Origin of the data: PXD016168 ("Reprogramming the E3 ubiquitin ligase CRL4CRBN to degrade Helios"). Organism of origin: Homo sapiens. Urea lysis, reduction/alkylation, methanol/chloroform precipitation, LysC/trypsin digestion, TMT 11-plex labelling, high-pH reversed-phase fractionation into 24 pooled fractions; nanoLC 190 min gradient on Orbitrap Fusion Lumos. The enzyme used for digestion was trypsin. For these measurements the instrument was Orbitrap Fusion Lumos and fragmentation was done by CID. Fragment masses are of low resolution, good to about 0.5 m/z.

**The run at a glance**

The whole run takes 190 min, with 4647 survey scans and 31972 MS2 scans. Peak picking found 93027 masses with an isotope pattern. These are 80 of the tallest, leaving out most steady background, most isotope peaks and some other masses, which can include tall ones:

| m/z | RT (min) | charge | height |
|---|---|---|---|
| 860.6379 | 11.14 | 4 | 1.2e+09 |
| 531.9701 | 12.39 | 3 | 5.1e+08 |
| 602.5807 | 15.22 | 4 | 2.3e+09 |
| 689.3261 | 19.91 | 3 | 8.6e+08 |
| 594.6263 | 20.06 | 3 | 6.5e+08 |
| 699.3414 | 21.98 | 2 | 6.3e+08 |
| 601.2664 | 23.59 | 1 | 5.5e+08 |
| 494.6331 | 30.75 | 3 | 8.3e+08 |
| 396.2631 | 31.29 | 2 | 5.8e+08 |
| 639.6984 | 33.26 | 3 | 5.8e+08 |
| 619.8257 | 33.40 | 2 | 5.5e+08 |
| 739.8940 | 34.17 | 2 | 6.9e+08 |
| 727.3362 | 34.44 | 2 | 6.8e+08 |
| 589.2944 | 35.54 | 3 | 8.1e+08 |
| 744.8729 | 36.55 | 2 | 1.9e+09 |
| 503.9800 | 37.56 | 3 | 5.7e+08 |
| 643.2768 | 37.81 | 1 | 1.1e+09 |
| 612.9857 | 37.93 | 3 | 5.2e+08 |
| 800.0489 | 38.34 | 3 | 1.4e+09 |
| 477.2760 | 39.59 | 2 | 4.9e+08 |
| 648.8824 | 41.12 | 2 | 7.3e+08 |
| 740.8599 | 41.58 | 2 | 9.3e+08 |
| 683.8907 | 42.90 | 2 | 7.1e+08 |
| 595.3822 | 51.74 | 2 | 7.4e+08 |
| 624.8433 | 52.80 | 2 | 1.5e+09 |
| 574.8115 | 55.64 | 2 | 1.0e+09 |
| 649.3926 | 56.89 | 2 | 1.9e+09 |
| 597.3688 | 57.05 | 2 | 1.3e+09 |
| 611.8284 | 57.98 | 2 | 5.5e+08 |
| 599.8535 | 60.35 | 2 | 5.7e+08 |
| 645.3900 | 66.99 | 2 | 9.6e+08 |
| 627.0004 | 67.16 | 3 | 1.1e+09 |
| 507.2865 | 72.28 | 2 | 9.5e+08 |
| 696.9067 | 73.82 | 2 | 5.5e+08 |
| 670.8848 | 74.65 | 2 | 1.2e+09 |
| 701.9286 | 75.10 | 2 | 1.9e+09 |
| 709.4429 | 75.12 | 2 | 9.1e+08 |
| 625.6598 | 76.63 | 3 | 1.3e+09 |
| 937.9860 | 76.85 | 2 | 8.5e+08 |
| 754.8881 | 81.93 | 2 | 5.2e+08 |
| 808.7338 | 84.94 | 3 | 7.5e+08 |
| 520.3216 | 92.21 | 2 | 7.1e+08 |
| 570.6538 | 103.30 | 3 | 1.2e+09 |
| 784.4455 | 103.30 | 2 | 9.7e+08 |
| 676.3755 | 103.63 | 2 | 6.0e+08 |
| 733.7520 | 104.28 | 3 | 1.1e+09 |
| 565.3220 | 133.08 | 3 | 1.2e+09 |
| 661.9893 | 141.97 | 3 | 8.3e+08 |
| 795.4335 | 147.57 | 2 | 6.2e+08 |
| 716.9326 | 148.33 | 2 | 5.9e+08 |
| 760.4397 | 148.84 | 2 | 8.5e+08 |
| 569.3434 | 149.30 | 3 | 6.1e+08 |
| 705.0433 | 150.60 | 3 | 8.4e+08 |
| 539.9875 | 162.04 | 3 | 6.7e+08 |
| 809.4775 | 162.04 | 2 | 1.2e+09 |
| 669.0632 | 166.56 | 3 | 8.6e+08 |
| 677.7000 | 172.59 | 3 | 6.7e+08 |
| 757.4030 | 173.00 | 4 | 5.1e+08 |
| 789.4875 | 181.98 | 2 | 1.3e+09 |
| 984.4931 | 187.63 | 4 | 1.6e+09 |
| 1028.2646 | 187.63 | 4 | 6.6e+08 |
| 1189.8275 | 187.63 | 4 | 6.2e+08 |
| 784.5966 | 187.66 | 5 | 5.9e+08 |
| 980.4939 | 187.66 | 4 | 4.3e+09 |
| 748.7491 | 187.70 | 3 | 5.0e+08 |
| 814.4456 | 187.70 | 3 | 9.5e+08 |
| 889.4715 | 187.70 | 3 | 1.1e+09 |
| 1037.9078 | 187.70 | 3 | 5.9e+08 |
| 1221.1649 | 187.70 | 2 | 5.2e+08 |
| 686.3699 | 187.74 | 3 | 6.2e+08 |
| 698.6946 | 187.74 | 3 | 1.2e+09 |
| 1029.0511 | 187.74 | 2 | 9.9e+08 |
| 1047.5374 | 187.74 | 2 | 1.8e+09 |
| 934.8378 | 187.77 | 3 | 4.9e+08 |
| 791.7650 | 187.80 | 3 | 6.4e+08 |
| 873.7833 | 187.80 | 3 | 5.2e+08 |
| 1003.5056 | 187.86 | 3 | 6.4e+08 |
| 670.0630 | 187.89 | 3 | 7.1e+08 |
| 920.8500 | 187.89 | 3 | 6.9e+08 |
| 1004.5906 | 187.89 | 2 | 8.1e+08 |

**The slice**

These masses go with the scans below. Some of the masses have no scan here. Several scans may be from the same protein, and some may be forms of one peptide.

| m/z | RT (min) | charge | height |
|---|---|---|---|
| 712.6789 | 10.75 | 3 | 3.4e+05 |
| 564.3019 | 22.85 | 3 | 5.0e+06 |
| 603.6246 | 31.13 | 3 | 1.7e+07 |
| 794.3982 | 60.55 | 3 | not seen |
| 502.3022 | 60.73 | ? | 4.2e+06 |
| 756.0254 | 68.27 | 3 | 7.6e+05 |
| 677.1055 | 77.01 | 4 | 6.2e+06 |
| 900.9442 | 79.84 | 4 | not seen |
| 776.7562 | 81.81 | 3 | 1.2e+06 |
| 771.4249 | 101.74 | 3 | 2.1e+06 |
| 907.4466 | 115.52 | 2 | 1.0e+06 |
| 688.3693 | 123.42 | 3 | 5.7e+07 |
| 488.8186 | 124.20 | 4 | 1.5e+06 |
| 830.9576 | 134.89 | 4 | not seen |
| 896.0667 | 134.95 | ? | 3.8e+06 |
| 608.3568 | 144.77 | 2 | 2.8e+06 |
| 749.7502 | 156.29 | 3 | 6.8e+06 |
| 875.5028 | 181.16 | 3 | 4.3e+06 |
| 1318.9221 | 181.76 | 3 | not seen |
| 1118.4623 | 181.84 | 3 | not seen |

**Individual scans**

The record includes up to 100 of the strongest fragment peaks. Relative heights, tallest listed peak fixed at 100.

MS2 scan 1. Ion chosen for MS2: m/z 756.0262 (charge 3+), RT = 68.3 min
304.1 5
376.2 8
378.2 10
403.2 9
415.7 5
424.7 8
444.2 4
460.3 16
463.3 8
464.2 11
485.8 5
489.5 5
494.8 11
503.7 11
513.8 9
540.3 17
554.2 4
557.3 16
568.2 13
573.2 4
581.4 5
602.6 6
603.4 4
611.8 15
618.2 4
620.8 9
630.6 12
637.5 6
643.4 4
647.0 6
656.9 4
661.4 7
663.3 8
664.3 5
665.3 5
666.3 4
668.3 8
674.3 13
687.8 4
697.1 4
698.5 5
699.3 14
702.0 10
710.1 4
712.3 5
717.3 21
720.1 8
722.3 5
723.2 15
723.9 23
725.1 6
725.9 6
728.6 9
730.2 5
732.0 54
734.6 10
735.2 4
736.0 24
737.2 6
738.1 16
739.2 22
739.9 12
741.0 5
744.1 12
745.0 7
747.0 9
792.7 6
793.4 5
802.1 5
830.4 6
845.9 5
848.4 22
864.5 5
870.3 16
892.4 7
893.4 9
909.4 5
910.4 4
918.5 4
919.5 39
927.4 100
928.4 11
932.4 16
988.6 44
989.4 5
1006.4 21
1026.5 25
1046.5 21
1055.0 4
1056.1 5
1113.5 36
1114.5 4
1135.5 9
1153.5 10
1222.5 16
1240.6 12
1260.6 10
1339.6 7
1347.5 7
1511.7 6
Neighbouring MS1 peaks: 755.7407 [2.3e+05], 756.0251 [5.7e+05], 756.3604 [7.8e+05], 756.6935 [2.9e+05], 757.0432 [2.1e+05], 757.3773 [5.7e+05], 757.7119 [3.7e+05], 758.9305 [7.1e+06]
Peaks accounted for: y3 +LDR at 403.2; y4 +H at 540.3; y5 +Q at 668.3; y6 2+ +S at 378.2; y7 +D at 870.3; y8 +G at 927.4; y8 2+ at 464.2; y9 +V at 1026.5; y9 2+ at 513.8; y10 +S at 1113.5; y10 2+ at 557.3; y11 +F at 1260.6; y11 2+ at 630.6; y12 +S at 1347.5; y12 2+ at 674.3; b2 +(+229.16)-VD at 444.2; b3 +E at 573.2; b5 +GS at 717.3; b6 +M at 848.4; b7 +A at 919.5; b8 +S at 1006.4; b9 +F at 1153.5; b10 +S at 1240.6; b10 2+ at 620.8; b11 +V at 1339.6; b13 +GD at 1511.7; b16 2+ +SQH at 932.4; b18 2+ +LD at 1046.5; y8-H2O at 909.4; b6-H2O at 830.4; b9-H2O at 1135.5; b9-H2O 2+ at 568.2; b10-H2O at 1222.5; b10-H2O 2+ at 611.8; b5-H2O or b12 2+ at 699.3; b17 2+ or b8-H2O at 988.6; y8 isotope at 928.4; y10 isotope at 1114.5
Candidate peptides:
* (+229.16)-VDEGSMASFSVGDSQHLDR (high, 99%)

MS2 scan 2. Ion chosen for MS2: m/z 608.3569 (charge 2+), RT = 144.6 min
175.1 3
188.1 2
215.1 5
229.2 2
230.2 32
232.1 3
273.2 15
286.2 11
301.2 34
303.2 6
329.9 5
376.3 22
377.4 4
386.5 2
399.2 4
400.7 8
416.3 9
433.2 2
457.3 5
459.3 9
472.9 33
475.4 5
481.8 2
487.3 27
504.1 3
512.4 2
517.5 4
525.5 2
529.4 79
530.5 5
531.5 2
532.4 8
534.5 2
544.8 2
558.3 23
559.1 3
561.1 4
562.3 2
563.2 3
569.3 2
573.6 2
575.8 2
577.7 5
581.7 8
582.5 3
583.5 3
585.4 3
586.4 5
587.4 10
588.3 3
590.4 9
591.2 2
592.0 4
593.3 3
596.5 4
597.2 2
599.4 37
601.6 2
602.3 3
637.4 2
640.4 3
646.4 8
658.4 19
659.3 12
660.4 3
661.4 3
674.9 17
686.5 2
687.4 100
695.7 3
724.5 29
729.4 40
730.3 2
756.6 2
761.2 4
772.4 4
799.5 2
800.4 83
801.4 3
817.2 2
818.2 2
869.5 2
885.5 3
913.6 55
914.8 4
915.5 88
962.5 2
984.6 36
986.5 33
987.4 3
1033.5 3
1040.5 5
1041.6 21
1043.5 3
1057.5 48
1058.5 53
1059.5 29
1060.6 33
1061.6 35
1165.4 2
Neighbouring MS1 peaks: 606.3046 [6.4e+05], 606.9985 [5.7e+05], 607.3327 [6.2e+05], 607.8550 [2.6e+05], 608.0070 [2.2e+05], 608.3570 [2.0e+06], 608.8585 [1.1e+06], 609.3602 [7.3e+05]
Peaks accounted for: y1 +R at 175.1; y2 +G at 232.1; y3 +A at 303.2; y4 +L at 416.3; y5 +L at 529.4; y6 +E at 658.4; y7 +A at 729.4; y8 +W at 915.5; b1 +(+229.16)-A at 301.2; b2 +W at 487.3; b3 +A at 558.3; b4 +E at 687.4; b5 +L at 800.4; b6 +L at 913.6; b7 +A at 984.6; b8 +G at 1041.6; y2-NH3 at 215.1; y3-NH3 at 286.2; y4-NH3 at 399.2; y5-NH3 at 512.4; y6-H2O at 640.4; a1 at 273.2; a2 at 459.3; a5 at 772.4; a6 at 885.5; parent-H2O 2+ at 599.4; y7 isotope at 730.3; b5 isotope at 801.4
Candidate peptides:
* (+229.16)-AWAELLAGR (high, 99%)

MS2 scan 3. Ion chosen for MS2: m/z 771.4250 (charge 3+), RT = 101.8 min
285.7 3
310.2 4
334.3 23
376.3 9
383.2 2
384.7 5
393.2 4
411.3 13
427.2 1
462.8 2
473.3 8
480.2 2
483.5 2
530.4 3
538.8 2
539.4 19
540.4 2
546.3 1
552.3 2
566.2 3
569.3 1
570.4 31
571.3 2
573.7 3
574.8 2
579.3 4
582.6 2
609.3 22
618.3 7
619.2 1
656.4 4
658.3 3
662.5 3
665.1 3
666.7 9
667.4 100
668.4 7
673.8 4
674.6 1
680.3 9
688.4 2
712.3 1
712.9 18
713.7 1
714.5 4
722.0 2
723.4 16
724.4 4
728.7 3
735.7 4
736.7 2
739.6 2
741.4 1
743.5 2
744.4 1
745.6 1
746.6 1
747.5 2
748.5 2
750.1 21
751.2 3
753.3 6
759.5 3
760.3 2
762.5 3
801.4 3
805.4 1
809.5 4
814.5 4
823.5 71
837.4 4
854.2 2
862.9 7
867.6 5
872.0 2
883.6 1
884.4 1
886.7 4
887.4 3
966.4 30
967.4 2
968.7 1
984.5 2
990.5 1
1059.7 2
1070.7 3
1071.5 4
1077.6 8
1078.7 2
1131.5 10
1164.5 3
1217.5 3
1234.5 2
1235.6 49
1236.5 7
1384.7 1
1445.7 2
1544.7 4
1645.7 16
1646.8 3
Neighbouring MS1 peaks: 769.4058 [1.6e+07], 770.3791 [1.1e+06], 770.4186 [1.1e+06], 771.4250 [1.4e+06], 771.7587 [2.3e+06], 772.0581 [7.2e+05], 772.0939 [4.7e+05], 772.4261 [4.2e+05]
Peaks accounted for: y1 +K(+229.16) at 376.3; y2 +P at 473.3; y3 +P at 570.4; y3 2+ at 285.7; y4 +P at 667.4; y4 2+ at 334.3; y5 2+ +T at 384.7; y6 +V at 867.6; y8 +PL at 1077.6; y8 2+ at 539.4; y11 2+ +PTA at 673.8; b6 at 837.4; b7 +E at 966.4; b9 +PT at 1164.5; b10 +A at 1235.6; b10 2+ at 618.3; b11 2+ +P at 666.7; b12 +L at 1445.7; b12 2+ at 723.4; b13 +V at 1544.7; b14 +T at 1645.7; b14 2+ at 823.5; y3-H2O at 552.3; y8-H2O at 1059.7; b9-H2O 2+ at 573.7; b10-H2O 2+ at 609.3; b14-H2O 2+ at 814.5; b15-H2O 2+ at 862.9; y3 isotope at 571.3; y4 isotope at 668.4; b7 isotope at 967.4; y8 isotope at 1078.7; b10 isotope at 1236.5; b14 isotope at 1646.8
Candidate peptides:
* (+229.16)-NTSSSMEPTAPLVTPPPK(+229.16) (high, 99%)

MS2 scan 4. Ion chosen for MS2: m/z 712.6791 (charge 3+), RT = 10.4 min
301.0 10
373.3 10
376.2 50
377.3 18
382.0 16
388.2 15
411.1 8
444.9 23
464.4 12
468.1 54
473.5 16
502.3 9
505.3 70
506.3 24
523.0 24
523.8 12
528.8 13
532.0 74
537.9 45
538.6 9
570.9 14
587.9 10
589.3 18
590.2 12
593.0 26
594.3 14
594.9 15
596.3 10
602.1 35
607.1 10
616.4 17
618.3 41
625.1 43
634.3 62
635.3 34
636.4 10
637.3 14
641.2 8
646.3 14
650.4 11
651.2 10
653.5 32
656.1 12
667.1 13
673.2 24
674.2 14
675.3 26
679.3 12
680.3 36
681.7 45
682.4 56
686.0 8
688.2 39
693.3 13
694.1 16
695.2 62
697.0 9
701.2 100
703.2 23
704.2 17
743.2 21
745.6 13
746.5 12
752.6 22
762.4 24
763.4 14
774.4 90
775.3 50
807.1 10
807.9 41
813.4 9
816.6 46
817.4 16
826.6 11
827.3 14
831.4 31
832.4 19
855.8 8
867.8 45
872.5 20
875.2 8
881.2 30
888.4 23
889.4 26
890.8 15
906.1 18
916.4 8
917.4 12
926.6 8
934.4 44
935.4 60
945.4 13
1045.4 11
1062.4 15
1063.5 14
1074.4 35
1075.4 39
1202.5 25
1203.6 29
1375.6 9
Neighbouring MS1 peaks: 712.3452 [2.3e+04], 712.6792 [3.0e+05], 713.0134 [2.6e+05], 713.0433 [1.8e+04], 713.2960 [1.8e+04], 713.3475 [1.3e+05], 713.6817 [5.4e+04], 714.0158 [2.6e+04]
Peaks accounted for: y1 +K(+229.16) at 376.2; y2 +E at 505.3; y3 +E at 634.3; y4 +Q at 762.4; y6 +N(+0.98)G at 934.4; y7 +Q at 1062.4; y7 2+ at 532.0; y8 2+ +E at 596.3; y9 2+ +G at 625.1; y10 2+ +G at 653.5; y11 2+ +G at 681.7; y17 2+ at 875.2; b2 +(+229.16)-SA at 388.2; b4 +GG at 502.3; b5 +S at 589.3; b6 +G at 646.3; b9 +GAG at 831.4; b10 +G at 888.4; b10 2+ at 444.9; b11 +G at 945.4; b11 2+ at 473.5; b12 +E at 1074.4; b12 2+ at 537.9; b13 +Q at 1202.5; b13 2+ at 602.1; b15 2+ +N(+0.98)G at 688.2; b17 2+ +QE at 816.6; y6-H2O at 916.4; y6-NH3 at 917.4; y7-NH3 at 1045.4; b9-H2O at 813.4; b11-H2O 2+ at 464.4; b12-H2O 2+ at 528.8; b14-H2O 2+ at 650.4; a7 at 675.3; b8 or y14 2+ at 774.4; y1 isotope at 377.3; y2 isotope at 506.3; y3 isotope at 635.3; y4 isotope at 763.4; b9 isotope at 832.4
Candidate peptides:
* (+229.16)-SAGGSGGAGGGEQN(+0.98)GQEEK(+229.16) (fairly high, 85%)
* (+229.16)-SAGGSGGAGGGEQNGQ(+0.98)EEK(+229.16) (very low, 10%)
Same sequence; the site is what is uncertain.

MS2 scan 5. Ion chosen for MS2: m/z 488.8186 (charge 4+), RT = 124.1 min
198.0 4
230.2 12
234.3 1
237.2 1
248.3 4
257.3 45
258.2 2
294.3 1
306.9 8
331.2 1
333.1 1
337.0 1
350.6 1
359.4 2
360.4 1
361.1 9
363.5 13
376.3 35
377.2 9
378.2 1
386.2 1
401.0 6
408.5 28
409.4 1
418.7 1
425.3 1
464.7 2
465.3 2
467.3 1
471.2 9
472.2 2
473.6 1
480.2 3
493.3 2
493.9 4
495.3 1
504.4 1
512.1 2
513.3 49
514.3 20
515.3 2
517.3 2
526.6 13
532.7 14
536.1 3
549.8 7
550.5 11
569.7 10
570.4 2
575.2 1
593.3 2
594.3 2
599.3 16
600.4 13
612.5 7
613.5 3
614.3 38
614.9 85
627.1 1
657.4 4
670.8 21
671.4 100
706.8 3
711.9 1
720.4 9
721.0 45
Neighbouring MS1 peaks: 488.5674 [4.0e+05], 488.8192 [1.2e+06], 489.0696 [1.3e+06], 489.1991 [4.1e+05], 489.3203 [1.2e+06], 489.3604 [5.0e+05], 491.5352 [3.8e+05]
Peaks accounted for: y1 +K(+229.16) at 376.3; y2 +H at 513.3; y2 2+ at 257.3; y3 +V at 612.5; y3 2+ at 306.9; y4 2+ +L at 363.5; y8 2+ at 569.7; b3 2+ +(+229.16)-K(+229.16)LD at 408.5; b5 2+ +IG at 493.3; b6 2+ +L at 549.8; b7 2+ +E at 614.3; b8 2+ +L at 671.4; b9 2+ +V at 720.4; b10 3+ +H at 526.6; y1 isotope at 377.2; y2 isotope at 514.3; y3 isotope at 613.5
Candidate peptides:
* (+229.16)-K(+229.16)LDIGLELVHK(+229.16) (high, 99%)

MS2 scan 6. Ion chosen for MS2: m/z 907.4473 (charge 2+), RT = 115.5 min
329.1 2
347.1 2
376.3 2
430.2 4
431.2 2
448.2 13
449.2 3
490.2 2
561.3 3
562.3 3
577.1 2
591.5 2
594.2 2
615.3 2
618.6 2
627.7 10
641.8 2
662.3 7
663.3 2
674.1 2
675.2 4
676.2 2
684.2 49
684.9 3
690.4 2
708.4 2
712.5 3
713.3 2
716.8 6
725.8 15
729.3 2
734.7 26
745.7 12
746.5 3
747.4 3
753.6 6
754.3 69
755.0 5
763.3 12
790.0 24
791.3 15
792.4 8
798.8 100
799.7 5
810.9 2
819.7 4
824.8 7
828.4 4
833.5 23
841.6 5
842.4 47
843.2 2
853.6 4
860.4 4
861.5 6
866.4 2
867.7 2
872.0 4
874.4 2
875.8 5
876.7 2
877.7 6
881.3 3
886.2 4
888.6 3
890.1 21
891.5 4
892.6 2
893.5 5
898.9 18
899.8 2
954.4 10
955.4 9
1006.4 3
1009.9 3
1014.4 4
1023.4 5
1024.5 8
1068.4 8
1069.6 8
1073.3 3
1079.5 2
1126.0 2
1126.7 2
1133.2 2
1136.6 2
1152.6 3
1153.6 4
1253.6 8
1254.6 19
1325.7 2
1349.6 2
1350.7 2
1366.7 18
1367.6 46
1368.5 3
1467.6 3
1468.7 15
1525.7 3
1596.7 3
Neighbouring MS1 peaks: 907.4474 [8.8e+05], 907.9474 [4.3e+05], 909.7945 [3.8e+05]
Peaks accounted for: y4 at 347.1; y5 +T at 448.2; y6 +I at 561.3; y9 +NGQ at 860.4; y10 +Y at 1023.4; y11 +E at 1152.6; b2 +(+229.16)-ME at 490.2; b4 +TA at 662.3; b5 +E at 791.3; b6 +Y at 954.4; b7 +N at 1068.4; b9 +GQ at 1253.6; b10 +I at 1366.7; b11 +T at 1467.6; y5-H2O at 430.2; y8-NH3 at 729.3; y9-H2O at 842.4; y10-NH3 at 1006.4; b10-NH3 at 1349.6; a5 at 763.3; y5 isotope at 449.2; b4 isotope at 663.3; b5 isotope at 792.4; y9-H2O isotope at 843.2; b10-NH3 isotope at 1350.7
Candidate peptides:
* (+229.16)-METAEYNGQITGASL (high, 99%)

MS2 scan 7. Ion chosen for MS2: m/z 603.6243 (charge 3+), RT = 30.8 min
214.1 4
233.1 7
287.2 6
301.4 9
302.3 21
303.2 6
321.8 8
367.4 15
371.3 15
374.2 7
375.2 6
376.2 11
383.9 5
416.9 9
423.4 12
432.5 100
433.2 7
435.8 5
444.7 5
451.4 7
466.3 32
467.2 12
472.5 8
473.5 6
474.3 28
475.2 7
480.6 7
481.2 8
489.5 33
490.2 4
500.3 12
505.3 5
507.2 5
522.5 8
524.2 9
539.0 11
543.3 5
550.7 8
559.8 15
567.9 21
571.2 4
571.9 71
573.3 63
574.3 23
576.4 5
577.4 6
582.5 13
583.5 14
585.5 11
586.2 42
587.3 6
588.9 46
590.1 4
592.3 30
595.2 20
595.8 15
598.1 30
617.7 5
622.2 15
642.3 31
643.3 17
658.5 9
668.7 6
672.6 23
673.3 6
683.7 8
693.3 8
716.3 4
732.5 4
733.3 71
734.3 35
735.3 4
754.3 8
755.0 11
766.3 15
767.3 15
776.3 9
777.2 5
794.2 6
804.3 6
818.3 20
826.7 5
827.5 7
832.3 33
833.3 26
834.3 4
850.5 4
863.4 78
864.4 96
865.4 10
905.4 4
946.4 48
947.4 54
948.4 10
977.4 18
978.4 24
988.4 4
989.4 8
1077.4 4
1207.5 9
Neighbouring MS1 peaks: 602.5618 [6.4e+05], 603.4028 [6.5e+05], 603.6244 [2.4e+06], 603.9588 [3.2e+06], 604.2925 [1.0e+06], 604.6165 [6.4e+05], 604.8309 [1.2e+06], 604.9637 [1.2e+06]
Peaks accounted for: y3 +YQR at 466.3; y4 2+ +H at 302.3; y5 +Y at 766.3; y6 +P at 863.4; y6 2+ at 432.5; y7 +N at 977.4; y7 2+ at 489.5; y8 2+ +V at 539.0; b2 +(+229.16)-DE at 474.3; b3 +V at 573.3; b4 +C(+57.02) at 733.3; b5 +V at 832.3; b6 +N at 946.4; b7 2+ +P at 522.5; b9 2+ +YH at 672.6; b11 2+ +YQ at 818.3; y4-NH3 at 586.2; y3 isotope at 467.2; b2 isotope at 475.2; b3 isotope at 574.3; y4-NH3 isotope at 587.3; b4 isotope at 734.3
Candidate peptides:
* (+229.16)-DEVC(+57.02)VNPYHYQR (high, 99%)

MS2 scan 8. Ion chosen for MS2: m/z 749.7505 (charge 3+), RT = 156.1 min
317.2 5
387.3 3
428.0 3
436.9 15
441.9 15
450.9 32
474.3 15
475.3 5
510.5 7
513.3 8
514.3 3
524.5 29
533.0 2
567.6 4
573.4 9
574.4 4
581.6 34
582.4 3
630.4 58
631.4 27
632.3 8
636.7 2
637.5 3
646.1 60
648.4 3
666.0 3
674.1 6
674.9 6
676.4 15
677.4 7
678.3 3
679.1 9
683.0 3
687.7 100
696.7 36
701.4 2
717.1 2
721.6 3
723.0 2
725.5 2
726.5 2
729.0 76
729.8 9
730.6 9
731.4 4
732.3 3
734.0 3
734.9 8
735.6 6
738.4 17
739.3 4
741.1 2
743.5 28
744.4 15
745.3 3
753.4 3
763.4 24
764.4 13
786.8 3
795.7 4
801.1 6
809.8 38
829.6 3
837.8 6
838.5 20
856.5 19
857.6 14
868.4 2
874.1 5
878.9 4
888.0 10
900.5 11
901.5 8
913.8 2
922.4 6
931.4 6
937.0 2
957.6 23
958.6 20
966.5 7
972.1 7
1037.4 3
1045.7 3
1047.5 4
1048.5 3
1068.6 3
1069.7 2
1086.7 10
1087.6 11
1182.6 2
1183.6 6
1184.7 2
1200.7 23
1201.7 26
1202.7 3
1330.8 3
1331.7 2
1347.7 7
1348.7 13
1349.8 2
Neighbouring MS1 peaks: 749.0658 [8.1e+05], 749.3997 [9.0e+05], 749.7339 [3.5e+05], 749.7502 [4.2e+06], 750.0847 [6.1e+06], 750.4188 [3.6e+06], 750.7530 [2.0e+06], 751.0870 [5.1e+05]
Peaks accounted for: y3 +VIR at 387.3; y4 +S at 474.3; y5 +V at 573.4; y6 +G at 630.4; y7 +L at 743.5; y8 +L at 856.5; y9 +T at 957.6; y10 +E at 1086.7; y11 +N at 1200.7; y12 +F at 1347.7; b1 +(+229.16)-S at 317.2; b3 +PV at 513.3; b4 +Y at 676.4; b5 +S at 763.4; b6 +H at 900.5; b6 2+ at 450.9; b7 +F at 1047.5; b8 2+ +N at 581.6; b9 2+ +E at 646.1; b10 2+ +T at 696.7; b12 2+ +LL at 809.8; y7-H2O at 725.5; y10-H2O at 1068.6; y11-H2O at 1182.6; y12-NH3 at 1330.8; b7 2+ or y14 3+ at 524.5; y4 isotope at 475.3; b3 isotope at 514.3; y5 isotope at 574.4; y6 isotope at 631.4; b4 isotope at 677.4; y7 isotope at 744.4; b5 isotope at 764.4; b6 isotope at 901.5; b7 isotope at 1048.5; y10-H2O isotope at 1069.7; y12-NH3 isotope at 1331.7
Candidate peptides:
* (+229.16)-SPVYSHFNETLLGVSVIR (high, 99%)

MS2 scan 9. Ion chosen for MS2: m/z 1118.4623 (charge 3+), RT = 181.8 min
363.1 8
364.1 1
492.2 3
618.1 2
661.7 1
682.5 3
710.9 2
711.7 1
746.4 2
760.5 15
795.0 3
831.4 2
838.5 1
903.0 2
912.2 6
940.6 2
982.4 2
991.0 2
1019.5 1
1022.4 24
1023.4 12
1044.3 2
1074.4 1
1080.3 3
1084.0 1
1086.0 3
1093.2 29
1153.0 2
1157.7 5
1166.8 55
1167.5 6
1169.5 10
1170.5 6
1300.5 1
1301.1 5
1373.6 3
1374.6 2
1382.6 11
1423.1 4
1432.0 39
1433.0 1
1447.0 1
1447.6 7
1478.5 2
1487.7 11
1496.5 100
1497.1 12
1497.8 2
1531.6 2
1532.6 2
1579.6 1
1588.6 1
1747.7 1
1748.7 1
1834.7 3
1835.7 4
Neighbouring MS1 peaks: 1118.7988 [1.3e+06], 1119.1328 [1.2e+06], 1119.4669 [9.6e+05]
Peaks accounted for: y3 +PSC(+57.02) at 363.1; y4 +E at 492.2; y9 at 1022.4; y10 +F at 1169.5; y12 +GF at 1373.6; y14 +GT at 1531.6; y16 +SE at 1747.7; y17 +S at 1834.7; b8 2+ at 682.5; b10 2+ +GV at 760.5; b13 2+ +SSE at 912.2; b15 2+ +GT at 991.0; b17 2+ +GF at 1093.2; b18 2+ +F at 1166.8; b22 2+ at 1382.6; b23 2+ +V at 1432.0; b24 2+ +E at 1496.5; b18-H2O 2+ at 1157.7; y3 isotope at 364.1; y9 isotope at 1023.4; y10 isotope at 1170.5; y12 isotope at 1374.6; y14 isotope at 1532.6; y17 isotope at 1835.7
Candidate peptides:
* (+229.16)-RY(+79.97)SDGWC(+57.02)EGVSSEGTGFFPGNYVEPSC(+57.02) (medium, 75%)
* (+229.16)-RYS(+79.97)DGWC(+57.02)EGVSSEGTGFFPGNYVEPSC(+57.02) (very low, 20%)
Same sequence; the site is what is uncertain.

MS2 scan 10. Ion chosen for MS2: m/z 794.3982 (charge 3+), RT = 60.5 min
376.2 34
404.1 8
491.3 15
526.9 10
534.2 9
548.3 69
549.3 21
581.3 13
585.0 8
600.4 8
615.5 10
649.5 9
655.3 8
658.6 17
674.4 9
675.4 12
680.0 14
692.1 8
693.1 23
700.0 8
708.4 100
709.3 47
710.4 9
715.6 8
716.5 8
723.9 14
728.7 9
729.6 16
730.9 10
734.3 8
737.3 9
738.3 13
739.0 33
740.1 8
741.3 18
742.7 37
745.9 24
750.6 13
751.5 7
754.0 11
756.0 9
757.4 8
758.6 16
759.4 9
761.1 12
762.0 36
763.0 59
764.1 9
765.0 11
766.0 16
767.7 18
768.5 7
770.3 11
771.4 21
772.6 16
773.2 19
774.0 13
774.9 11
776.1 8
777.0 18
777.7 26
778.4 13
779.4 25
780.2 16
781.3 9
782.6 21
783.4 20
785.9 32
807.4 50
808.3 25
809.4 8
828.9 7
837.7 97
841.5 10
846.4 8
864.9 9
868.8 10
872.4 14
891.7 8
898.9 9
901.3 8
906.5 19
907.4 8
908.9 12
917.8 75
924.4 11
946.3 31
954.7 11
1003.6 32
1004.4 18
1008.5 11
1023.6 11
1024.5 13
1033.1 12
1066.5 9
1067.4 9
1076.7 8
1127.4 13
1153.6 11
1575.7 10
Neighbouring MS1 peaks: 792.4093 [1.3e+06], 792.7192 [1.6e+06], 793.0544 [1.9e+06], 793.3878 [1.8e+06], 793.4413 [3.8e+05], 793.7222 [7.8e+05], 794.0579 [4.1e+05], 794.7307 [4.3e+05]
Peaks accounted for: y1 +K(+229.16) at 376.2; y2 +D at 491.3; y3 +G at 548.3; y4 +C(+57.02) at 708.4; y5 +V at 807.4; y6 +V at 906.5; y7 +C(+57.02) at 1066.5; y8 2+ +Y at 615.5; y9 2+ +E at 680.0; y13 2+ at 891.7; b5 at 600.4; b8 +PQV at 924.4; b9 +V at 1023.6; b11 2+ +EY at 658.6; b12 2+ +C(+57.02) at 738.3; b14 2+ +VV at 837.7; b15 2+ +C(+57.02) at 917.8; b16 2+ +G at 946.3; b17 2+ +D at 1003.6; b11-H2O 2+ at 649.5; y10 2+ or b12-H2O 2+ at 729.6; y3 isotope at 549.3; y4 isotope at 709.3
Candidate peptides:
* TDVQRPQVVEYC(+57.02)VVC(+57.02)GDK(+229.16) (high, 99%)

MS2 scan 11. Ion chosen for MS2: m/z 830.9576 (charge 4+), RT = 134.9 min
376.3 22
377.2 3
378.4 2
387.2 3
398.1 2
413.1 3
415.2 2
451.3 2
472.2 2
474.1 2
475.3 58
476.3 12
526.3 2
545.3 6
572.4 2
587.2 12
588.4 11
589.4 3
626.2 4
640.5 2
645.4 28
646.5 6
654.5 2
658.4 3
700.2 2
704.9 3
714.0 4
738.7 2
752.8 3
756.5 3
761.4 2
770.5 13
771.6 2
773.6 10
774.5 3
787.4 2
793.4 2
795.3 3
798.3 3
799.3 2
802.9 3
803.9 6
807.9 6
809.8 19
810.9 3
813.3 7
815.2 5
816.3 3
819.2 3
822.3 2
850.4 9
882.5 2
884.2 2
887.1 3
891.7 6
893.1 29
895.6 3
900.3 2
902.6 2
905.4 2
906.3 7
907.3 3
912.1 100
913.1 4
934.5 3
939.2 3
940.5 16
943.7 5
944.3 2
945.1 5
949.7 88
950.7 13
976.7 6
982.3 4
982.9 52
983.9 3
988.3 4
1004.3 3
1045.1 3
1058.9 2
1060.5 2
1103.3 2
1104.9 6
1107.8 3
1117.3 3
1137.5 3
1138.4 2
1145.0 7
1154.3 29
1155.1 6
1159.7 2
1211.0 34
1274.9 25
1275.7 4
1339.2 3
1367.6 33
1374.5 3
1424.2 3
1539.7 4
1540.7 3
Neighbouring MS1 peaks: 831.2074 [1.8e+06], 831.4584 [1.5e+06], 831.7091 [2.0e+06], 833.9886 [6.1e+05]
Peaks accounted for: y1 +K(+229.16) at 376.3; y2 +V at 475.3; y3 +I at 588.4; y4 +G at 645.4; y5 +Q at 773.6; y6 2+ +Q at 451.3; b5 at 472.2; b8 +LDS at 787.4; b15 2+ at 714.0; b16 2+ +I at 770.5; b23 2+ at 1154.3; b24 2+ +L at 1211.0; b25 2+ +Q at 1274.9; b25 3+ at 850.4; b26 3+ +Q at 893.1; b27 2+ +G at 1367.6; b27 3+ at 912.1; b28 3+ +I at 949.7; b17-H2O 2+ at 809.8; y1 isotope at 377.2; y2 isotope at 476.3; y3 isotope at 589.4; y4 isotope at 646.5; y5 isotope at 774.5
Candidate peptides:
* STGLILDSGATHTTAIPVHDGYVLQQGIVK(+229.16) (high, 98%)

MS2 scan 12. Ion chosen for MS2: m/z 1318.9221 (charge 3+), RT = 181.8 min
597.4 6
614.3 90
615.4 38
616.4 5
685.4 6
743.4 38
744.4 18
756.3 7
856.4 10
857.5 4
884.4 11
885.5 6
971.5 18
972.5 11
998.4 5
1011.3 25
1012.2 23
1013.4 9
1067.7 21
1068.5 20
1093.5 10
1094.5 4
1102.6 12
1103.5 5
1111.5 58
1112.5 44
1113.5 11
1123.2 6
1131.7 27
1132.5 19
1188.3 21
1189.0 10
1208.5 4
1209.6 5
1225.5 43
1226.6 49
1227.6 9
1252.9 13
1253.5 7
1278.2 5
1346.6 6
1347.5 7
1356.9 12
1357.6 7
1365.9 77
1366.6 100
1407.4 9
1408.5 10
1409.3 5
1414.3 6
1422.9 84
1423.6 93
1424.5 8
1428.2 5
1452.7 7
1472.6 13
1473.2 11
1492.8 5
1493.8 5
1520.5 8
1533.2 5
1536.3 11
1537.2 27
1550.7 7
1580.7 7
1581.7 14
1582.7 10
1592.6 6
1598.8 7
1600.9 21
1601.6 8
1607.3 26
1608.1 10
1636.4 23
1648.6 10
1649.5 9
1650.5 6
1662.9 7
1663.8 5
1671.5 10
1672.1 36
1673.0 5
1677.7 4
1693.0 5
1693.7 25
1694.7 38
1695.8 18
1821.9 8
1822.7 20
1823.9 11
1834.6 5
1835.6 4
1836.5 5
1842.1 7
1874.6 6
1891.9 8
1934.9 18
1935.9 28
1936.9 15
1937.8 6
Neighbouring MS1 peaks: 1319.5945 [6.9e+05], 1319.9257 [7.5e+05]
Peaks accounted for: no assignments
Candidate peptides: none found

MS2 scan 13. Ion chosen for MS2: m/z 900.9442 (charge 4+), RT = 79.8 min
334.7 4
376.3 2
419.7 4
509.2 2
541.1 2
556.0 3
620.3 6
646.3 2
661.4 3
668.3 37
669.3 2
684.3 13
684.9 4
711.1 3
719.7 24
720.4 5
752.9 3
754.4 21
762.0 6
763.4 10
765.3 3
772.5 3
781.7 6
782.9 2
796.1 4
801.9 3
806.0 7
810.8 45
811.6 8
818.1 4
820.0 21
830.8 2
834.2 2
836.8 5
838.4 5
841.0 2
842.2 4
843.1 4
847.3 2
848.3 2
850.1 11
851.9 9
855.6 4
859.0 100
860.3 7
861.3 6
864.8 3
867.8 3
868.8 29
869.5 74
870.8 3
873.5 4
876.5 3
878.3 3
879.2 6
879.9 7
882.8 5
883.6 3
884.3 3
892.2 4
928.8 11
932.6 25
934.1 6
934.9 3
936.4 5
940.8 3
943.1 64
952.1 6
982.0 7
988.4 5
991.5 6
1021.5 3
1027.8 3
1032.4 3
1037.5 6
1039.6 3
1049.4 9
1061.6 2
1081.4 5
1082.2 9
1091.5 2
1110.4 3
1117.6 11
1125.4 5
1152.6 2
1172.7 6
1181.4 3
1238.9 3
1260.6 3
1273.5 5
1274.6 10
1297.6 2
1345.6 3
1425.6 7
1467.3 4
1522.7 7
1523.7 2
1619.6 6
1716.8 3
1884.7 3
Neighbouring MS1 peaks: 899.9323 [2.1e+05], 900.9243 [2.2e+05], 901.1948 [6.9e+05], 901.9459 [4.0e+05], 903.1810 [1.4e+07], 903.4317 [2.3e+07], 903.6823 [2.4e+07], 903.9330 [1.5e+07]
Peaks accounted for: y6 at 668.3; y8 +GL at 838.4; y10 +EN at 1081.4; y12 +SE at 1297.6; y14 +GA at 1425.6; y15 +P at 1522.7; y16 +P at 1619.6; y16 2+ at 810.8; y17 +P at 1716.8; y17 2+ at 859.0; y18 2+ +F at 932.6; y19 2+ +V at 982.0; y21 2+ +SI at 1082.2; y22 2+ +A at 1117.6; b5 at 772.5; b7 +SE at 988.4; b8 +H at 1125.4; b10 2+ +NQ at 684.3; b11 2+ +A at 719.7; b13 2+ +SI at 820.0; b14 2+ +V at 869.5; b15 +F at 1884.7; b15 2+ at 943.1; b16 2+ +P at 991.5; b20 2+ at 1152.6; b22 2+ +SE at 1260.6; b26 2+ at 1467.3; y17-H2O 2+ at 850.1; b5-H2O at 754.4; b12 2+ or y7-H2O at 763.4; y6 isotope at 669.3; y15 isotope at 1523.7
Candidate peptides:
* (+229.16)-VANEESEHNQASIVFPPPGASEENGLPHTSAR (high, 99%)

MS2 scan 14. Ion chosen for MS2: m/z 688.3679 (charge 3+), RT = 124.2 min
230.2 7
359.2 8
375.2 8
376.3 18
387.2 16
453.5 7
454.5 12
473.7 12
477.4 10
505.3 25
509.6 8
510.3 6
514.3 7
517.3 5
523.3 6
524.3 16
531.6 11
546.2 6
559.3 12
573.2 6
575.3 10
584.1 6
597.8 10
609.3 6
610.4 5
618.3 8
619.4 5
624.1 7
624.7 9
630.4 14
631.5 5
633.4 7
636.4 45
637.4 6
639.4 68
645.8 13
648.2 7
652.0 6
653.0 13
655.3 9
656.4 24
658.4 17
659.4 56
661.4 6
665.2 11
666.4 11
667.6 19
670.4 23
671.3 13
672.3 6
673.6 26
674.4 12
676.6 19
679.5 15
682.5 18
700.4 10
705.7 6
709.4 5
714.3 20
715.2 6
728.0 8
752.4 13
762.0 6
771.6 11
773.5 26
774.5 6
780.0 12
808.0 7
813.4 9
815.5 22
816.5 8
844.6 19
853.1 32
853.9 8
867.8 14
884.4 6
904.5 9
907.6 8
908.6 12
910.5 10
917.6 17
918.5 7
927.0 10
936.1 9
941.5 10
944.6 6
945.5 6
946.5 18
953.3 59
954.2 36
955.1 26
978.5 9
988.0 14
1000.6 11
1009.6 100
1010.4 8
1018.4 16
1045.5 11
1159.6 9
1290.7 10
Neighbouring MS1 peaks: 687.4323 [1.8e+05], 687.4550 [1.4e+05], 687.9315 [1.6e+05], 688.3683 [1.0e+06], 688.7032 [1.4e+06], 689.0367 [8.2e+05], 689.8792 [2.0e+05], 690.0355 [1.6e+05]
Peaks accounted for: y1 +K(+229.16) at 376.3; y2 +E at 505.3; y3 +M at 636.4; y4 +H at 773.5; y5 +M at 904.5; y6 +N at 1018.4; y7 2+ +V at 559.3; y8 2+ +M at 624.7; b3 +(+229.16)-VST at 517.3; b4 +L at 630.4; b6 +GQ at 815.5; b7 +M at 946.5; b8 +V at 1045.5; b8 2+ at 523.3; b9 +N at 1159.6; b10 +M at 1290.7; b10 2+ at 645.8; b11 2+ +H at 714.3; b12 2+ +M at 780.0; b13 2+ +E at 844.6; y1-NH3 at 359.2; y3-H2O at 618.3; b8-H2O 2+ at 514.3; parent-H2O 3+ at 682.5; b4 isotope at 631.5; y3 isotope at 637.4; y4 isotope at 774.5; b6 isotope at 816.5
Candidate peptides:
* (+229.16)-VSTLGQMVNMHMEK(+229.16) (high, 99%)

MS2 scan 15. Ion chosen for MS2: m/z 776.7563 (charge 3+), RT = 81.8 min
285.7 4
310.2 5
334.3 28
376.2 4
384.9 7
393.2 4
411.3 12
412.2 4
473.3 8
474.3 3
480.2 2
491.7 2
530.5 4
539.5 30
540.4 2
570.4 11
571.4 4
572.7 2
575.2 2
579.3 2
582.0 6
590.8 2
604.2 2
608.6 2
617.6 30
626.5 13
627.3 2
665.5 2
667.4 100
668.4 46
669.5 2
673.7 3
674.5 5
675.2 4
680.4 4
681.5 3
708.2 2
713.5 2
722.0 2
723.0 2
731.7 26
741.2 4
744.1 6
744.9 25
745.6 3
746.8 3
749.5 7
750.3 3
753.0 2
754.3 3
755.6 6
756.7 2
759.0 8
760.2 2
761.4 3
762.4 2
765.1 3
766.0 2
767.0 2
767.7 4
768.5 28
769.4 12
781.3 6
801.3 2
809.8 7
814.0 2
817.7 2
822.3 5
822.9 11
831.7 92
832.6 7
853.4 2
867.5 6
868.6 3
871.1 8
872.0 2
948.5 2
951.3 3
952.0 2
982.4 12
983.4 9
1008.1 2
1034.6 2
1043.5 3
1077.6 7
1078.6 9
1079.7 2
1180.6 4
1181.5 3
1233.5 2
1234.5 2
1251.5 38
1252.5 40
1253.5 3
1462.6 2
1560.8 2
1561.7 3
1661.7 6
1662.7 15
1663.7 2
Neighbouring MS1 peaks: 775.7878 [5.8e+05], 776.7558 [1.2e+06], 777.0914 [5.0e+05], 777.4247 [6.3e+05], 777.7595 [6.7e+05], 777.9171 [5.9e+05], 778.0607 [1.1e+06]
Against scan 3, this peptide measures about 15.99 Da heavier. Recurring here: that scan's y3, y3 2+, y4, y4 2+, y5 2+, y6, y8 and y8 2+. Moved by the same mass, divided by the ion's charge: that scan's b6 to 853.4, b7 to 982.4, b9 to 1180.6, b10 to 1251.5, b10 2+ to 626.5.
Peaks accounted for: y1 +K(+229.16) at 376.2; y2 +P at 473.3; y3 +P at 570.4; y3 2+ at 285.7; y4 +P at 667.4; y4 2+ at 334.3; y5 +T at 768.5; y5 2+ at 384.9; y6 +V at 867.5; y8 +PL at 1077.6; y8 2+ at 539.5; b6 at 853.4; b7 +E at 982.4; b9 +PT at 1180.6; b10 +A at 1251.5; b10 2+ at 626.5; b12 2+ +PL at 731.7; b13 +V at 1560.8; b14 +T at 1661.7; b14 2+ at 831.7; b14-H2O 2+ or b14-NH3 2+ at 822.9; y2 isotope at 474.3; y3 isotope at 571.4; y4 isotope at 668.4; y5 isotope at 769.4; y6 isotope at 868.6; b7 isotope at 983.4; b9 isotope at 1181.5
Candidate peptides:
* (+229.16)-NTSSSM(+15.99)EPTAPLVTPPPK(+229.16) (high, 99%)

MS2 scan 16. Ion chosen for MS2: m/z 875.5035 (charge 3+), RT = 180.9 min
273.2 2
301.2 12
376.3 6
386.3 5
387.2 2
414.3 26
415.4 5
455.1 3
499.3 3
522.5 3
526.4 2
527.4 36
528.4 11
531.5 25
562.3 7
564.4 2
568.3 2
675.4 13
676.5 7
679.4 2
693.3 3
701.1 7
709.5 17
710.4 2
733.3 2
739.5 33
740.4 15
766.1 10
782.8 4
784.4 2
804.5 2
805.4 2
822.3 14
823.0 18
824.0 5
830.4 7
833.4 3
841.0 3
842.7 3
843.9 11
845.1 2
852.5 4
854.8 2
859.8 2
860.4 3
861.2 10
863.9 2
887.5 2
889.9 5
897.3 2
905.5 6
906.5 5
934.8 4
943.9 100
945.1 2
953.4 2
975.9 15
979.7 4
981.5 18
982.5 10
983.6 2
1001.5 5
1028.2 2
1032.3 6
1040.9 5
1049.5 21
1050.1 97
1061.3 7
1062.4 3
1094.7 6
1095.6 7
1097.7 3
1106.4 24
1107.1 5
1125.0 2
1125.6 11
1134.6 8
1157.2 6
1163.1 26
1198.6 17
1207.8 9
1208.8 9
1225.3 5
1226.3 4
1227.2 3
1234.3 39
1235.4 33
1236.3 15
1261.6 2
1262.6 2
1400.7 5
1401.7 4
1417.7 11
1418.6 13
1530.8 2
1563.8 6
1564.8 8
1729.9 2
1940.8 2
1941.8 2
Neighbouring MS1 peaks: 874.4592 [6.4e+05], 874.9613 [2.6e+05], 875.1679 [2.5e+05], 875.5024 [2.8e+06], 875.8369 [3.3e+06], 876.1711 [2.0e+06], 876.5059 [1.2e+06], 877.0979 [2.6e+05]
Peaks accounted for: y1 +K(+229.16) at 376.3; y3 +GE at 562.3; y4 +I at 675.4; y5 +E at 804.5; y6 +T at 905.5; y7 2+ +R at 531.5; y11 at 1417.7; y11 2+ at 709.5; y12 +L at 1530.8; y12 2+ at 766.1; y13 2+ +I at 823.0; y15 2+ +LE at 943.9; y17 2+ +PD at 1049.5; y18 2+ +L at 1106.4; y19 2+ +L at 1163.1; b1 +(+229.16)-A at 301.2; b2 +L at 414.3; b3 +L at 527.4; b5 +PD at 739.5; b6 +L at 852.5; b7 +E at 981.5; b8 +I at 1094.7; b9 +L at 1207.8; b13 at 1563.8; b14 2+ +R at 860.4; b16 2+ +TE at 975.9; b17 2+ +I at 1032.3; a1 at 273.2; a2 at 386.3; a3 at 499.3; b2 isotope at 415.4; b3 isotope at 528.4; y4 isotope at 676.5; b5 isotope at 740.4; y6 isotope at 906.5; b7 isotope at 982.5; b9 isotope at 1208.8
Candidate peptides:
* (+229.16)-ALLPDLEILPSGDRTEIGEK(+229.16) (high, 99%)

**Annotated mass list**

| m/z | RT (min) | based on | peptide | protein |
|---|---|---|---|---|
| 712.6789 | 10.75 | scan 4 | (+229.16)-SAGGSGGAGGGEQN(+0.98)GQEEK(+229.16) (site uncertain) | SMAD2 |
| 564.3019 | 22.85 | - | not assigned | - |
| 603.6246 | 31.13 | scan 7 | (+229.16)-DEVC(+57.02)VNPYHYQR | SMAD2 (or a close relative) |
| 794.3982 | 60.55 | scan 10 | TDVQRPQVVEYC(+57.02)VVC(+57.02)GDK(+229.16) | NR2C2 |
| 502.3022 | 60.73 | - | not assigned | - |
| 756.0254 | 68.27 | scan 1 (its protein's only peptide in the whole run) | (+229.16)-VDEGSMASFSVGDSQHLDR | ZSWIM3 (rests on one peptide) |
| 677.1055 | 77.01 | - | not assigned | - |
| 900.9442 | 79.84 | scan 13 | (+229.16)-VANEESEHNQASIVFPPPGASEENGLPHTSAR | TRPC4AP |
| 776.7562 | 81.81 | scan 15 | (+229.16)-NTSSSM(+15.99)EPTAPLVTPPPK(+229.16) | TDRKH |
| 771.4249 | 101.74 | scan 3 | (+229.16)-NTSSSMEPTAPLVTPPPK(+229.16) | TDRKH |
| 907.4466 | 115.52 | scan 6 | (+229.16)-METAEYNGQITGASL | NR2C2 |
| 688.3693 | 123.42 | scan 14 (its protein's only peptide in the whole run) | (+229.16)-VSTLGQMVNMHMEK(+229.16) | ABI3 (rests on one peptide) |
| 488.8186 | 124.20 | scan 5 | (+229.16)-K(+229.16)LDIGLELVHK(+229.16) | TDRKH |
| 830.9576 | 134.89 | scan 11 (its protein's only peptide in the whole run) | STGLILDSGATHTTAIPVHDGYVLQQGIVK(+229.16) | ACTL6A (rests on one peptide) |
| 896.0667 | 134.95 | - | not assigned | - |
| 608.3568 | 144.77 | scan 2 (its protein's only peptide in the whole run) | (+229.16)-AWAELLAGR | FANCA (rests on one peptide) |
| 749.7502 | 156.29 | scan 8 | (+229.16)-SPVYSHFNETLLGVSVIR | ABCC1 |
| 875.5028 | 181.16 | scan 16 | (+229.16)-ALLPDLEILPSGDRTEIGEK(+229.16) | ABCC1 |
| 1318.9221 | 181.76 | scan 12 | not assigned | - |
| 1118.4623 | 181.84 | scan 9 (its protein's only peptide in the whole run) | (+229.16)-RY(+79.97)SDGWC(+57.02)EGVSSEGTGFFPGNYVEPSC(+57.02) (site uncertain) | ABI3 (rests on one peptide) |

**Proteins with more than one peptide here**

- Scans 3, 5 and 15: 2 peptides of Tudor and KH domain-containing protein (TDRKH, Q9Y2W6). These scans cover residues 239-256 and 479-489 of its 561 residues.
- Scans 4 and 7: 2 peptides of Mothers against decapentaplegic homolog 2 (SMAD2, Q15796). These scans cover residues 21-39 and 158-169 of its 467 residues. 1 of the peptides could also come from a close relative.
- Scans 6 and 10: 2 peptides of Nuclear receptor subfamily 2 group C member 2 (NR2C2, P49116). These scans cover residues 106-123 and 582-596 of its 596 residues.
- Scans 8 and 16: 2 peptides of Multidrug resistance-associated protein 1 (ABCC1, P33527). These scans cover residues 745-764 and 1149-1166 of its 1531 residues.
- Scans 9 and 14: 2 peptides of ABI gene family member 3 (ABI3, Q9P2A4). These scans cover residues 90-103 and 340-366 of its 366 residues.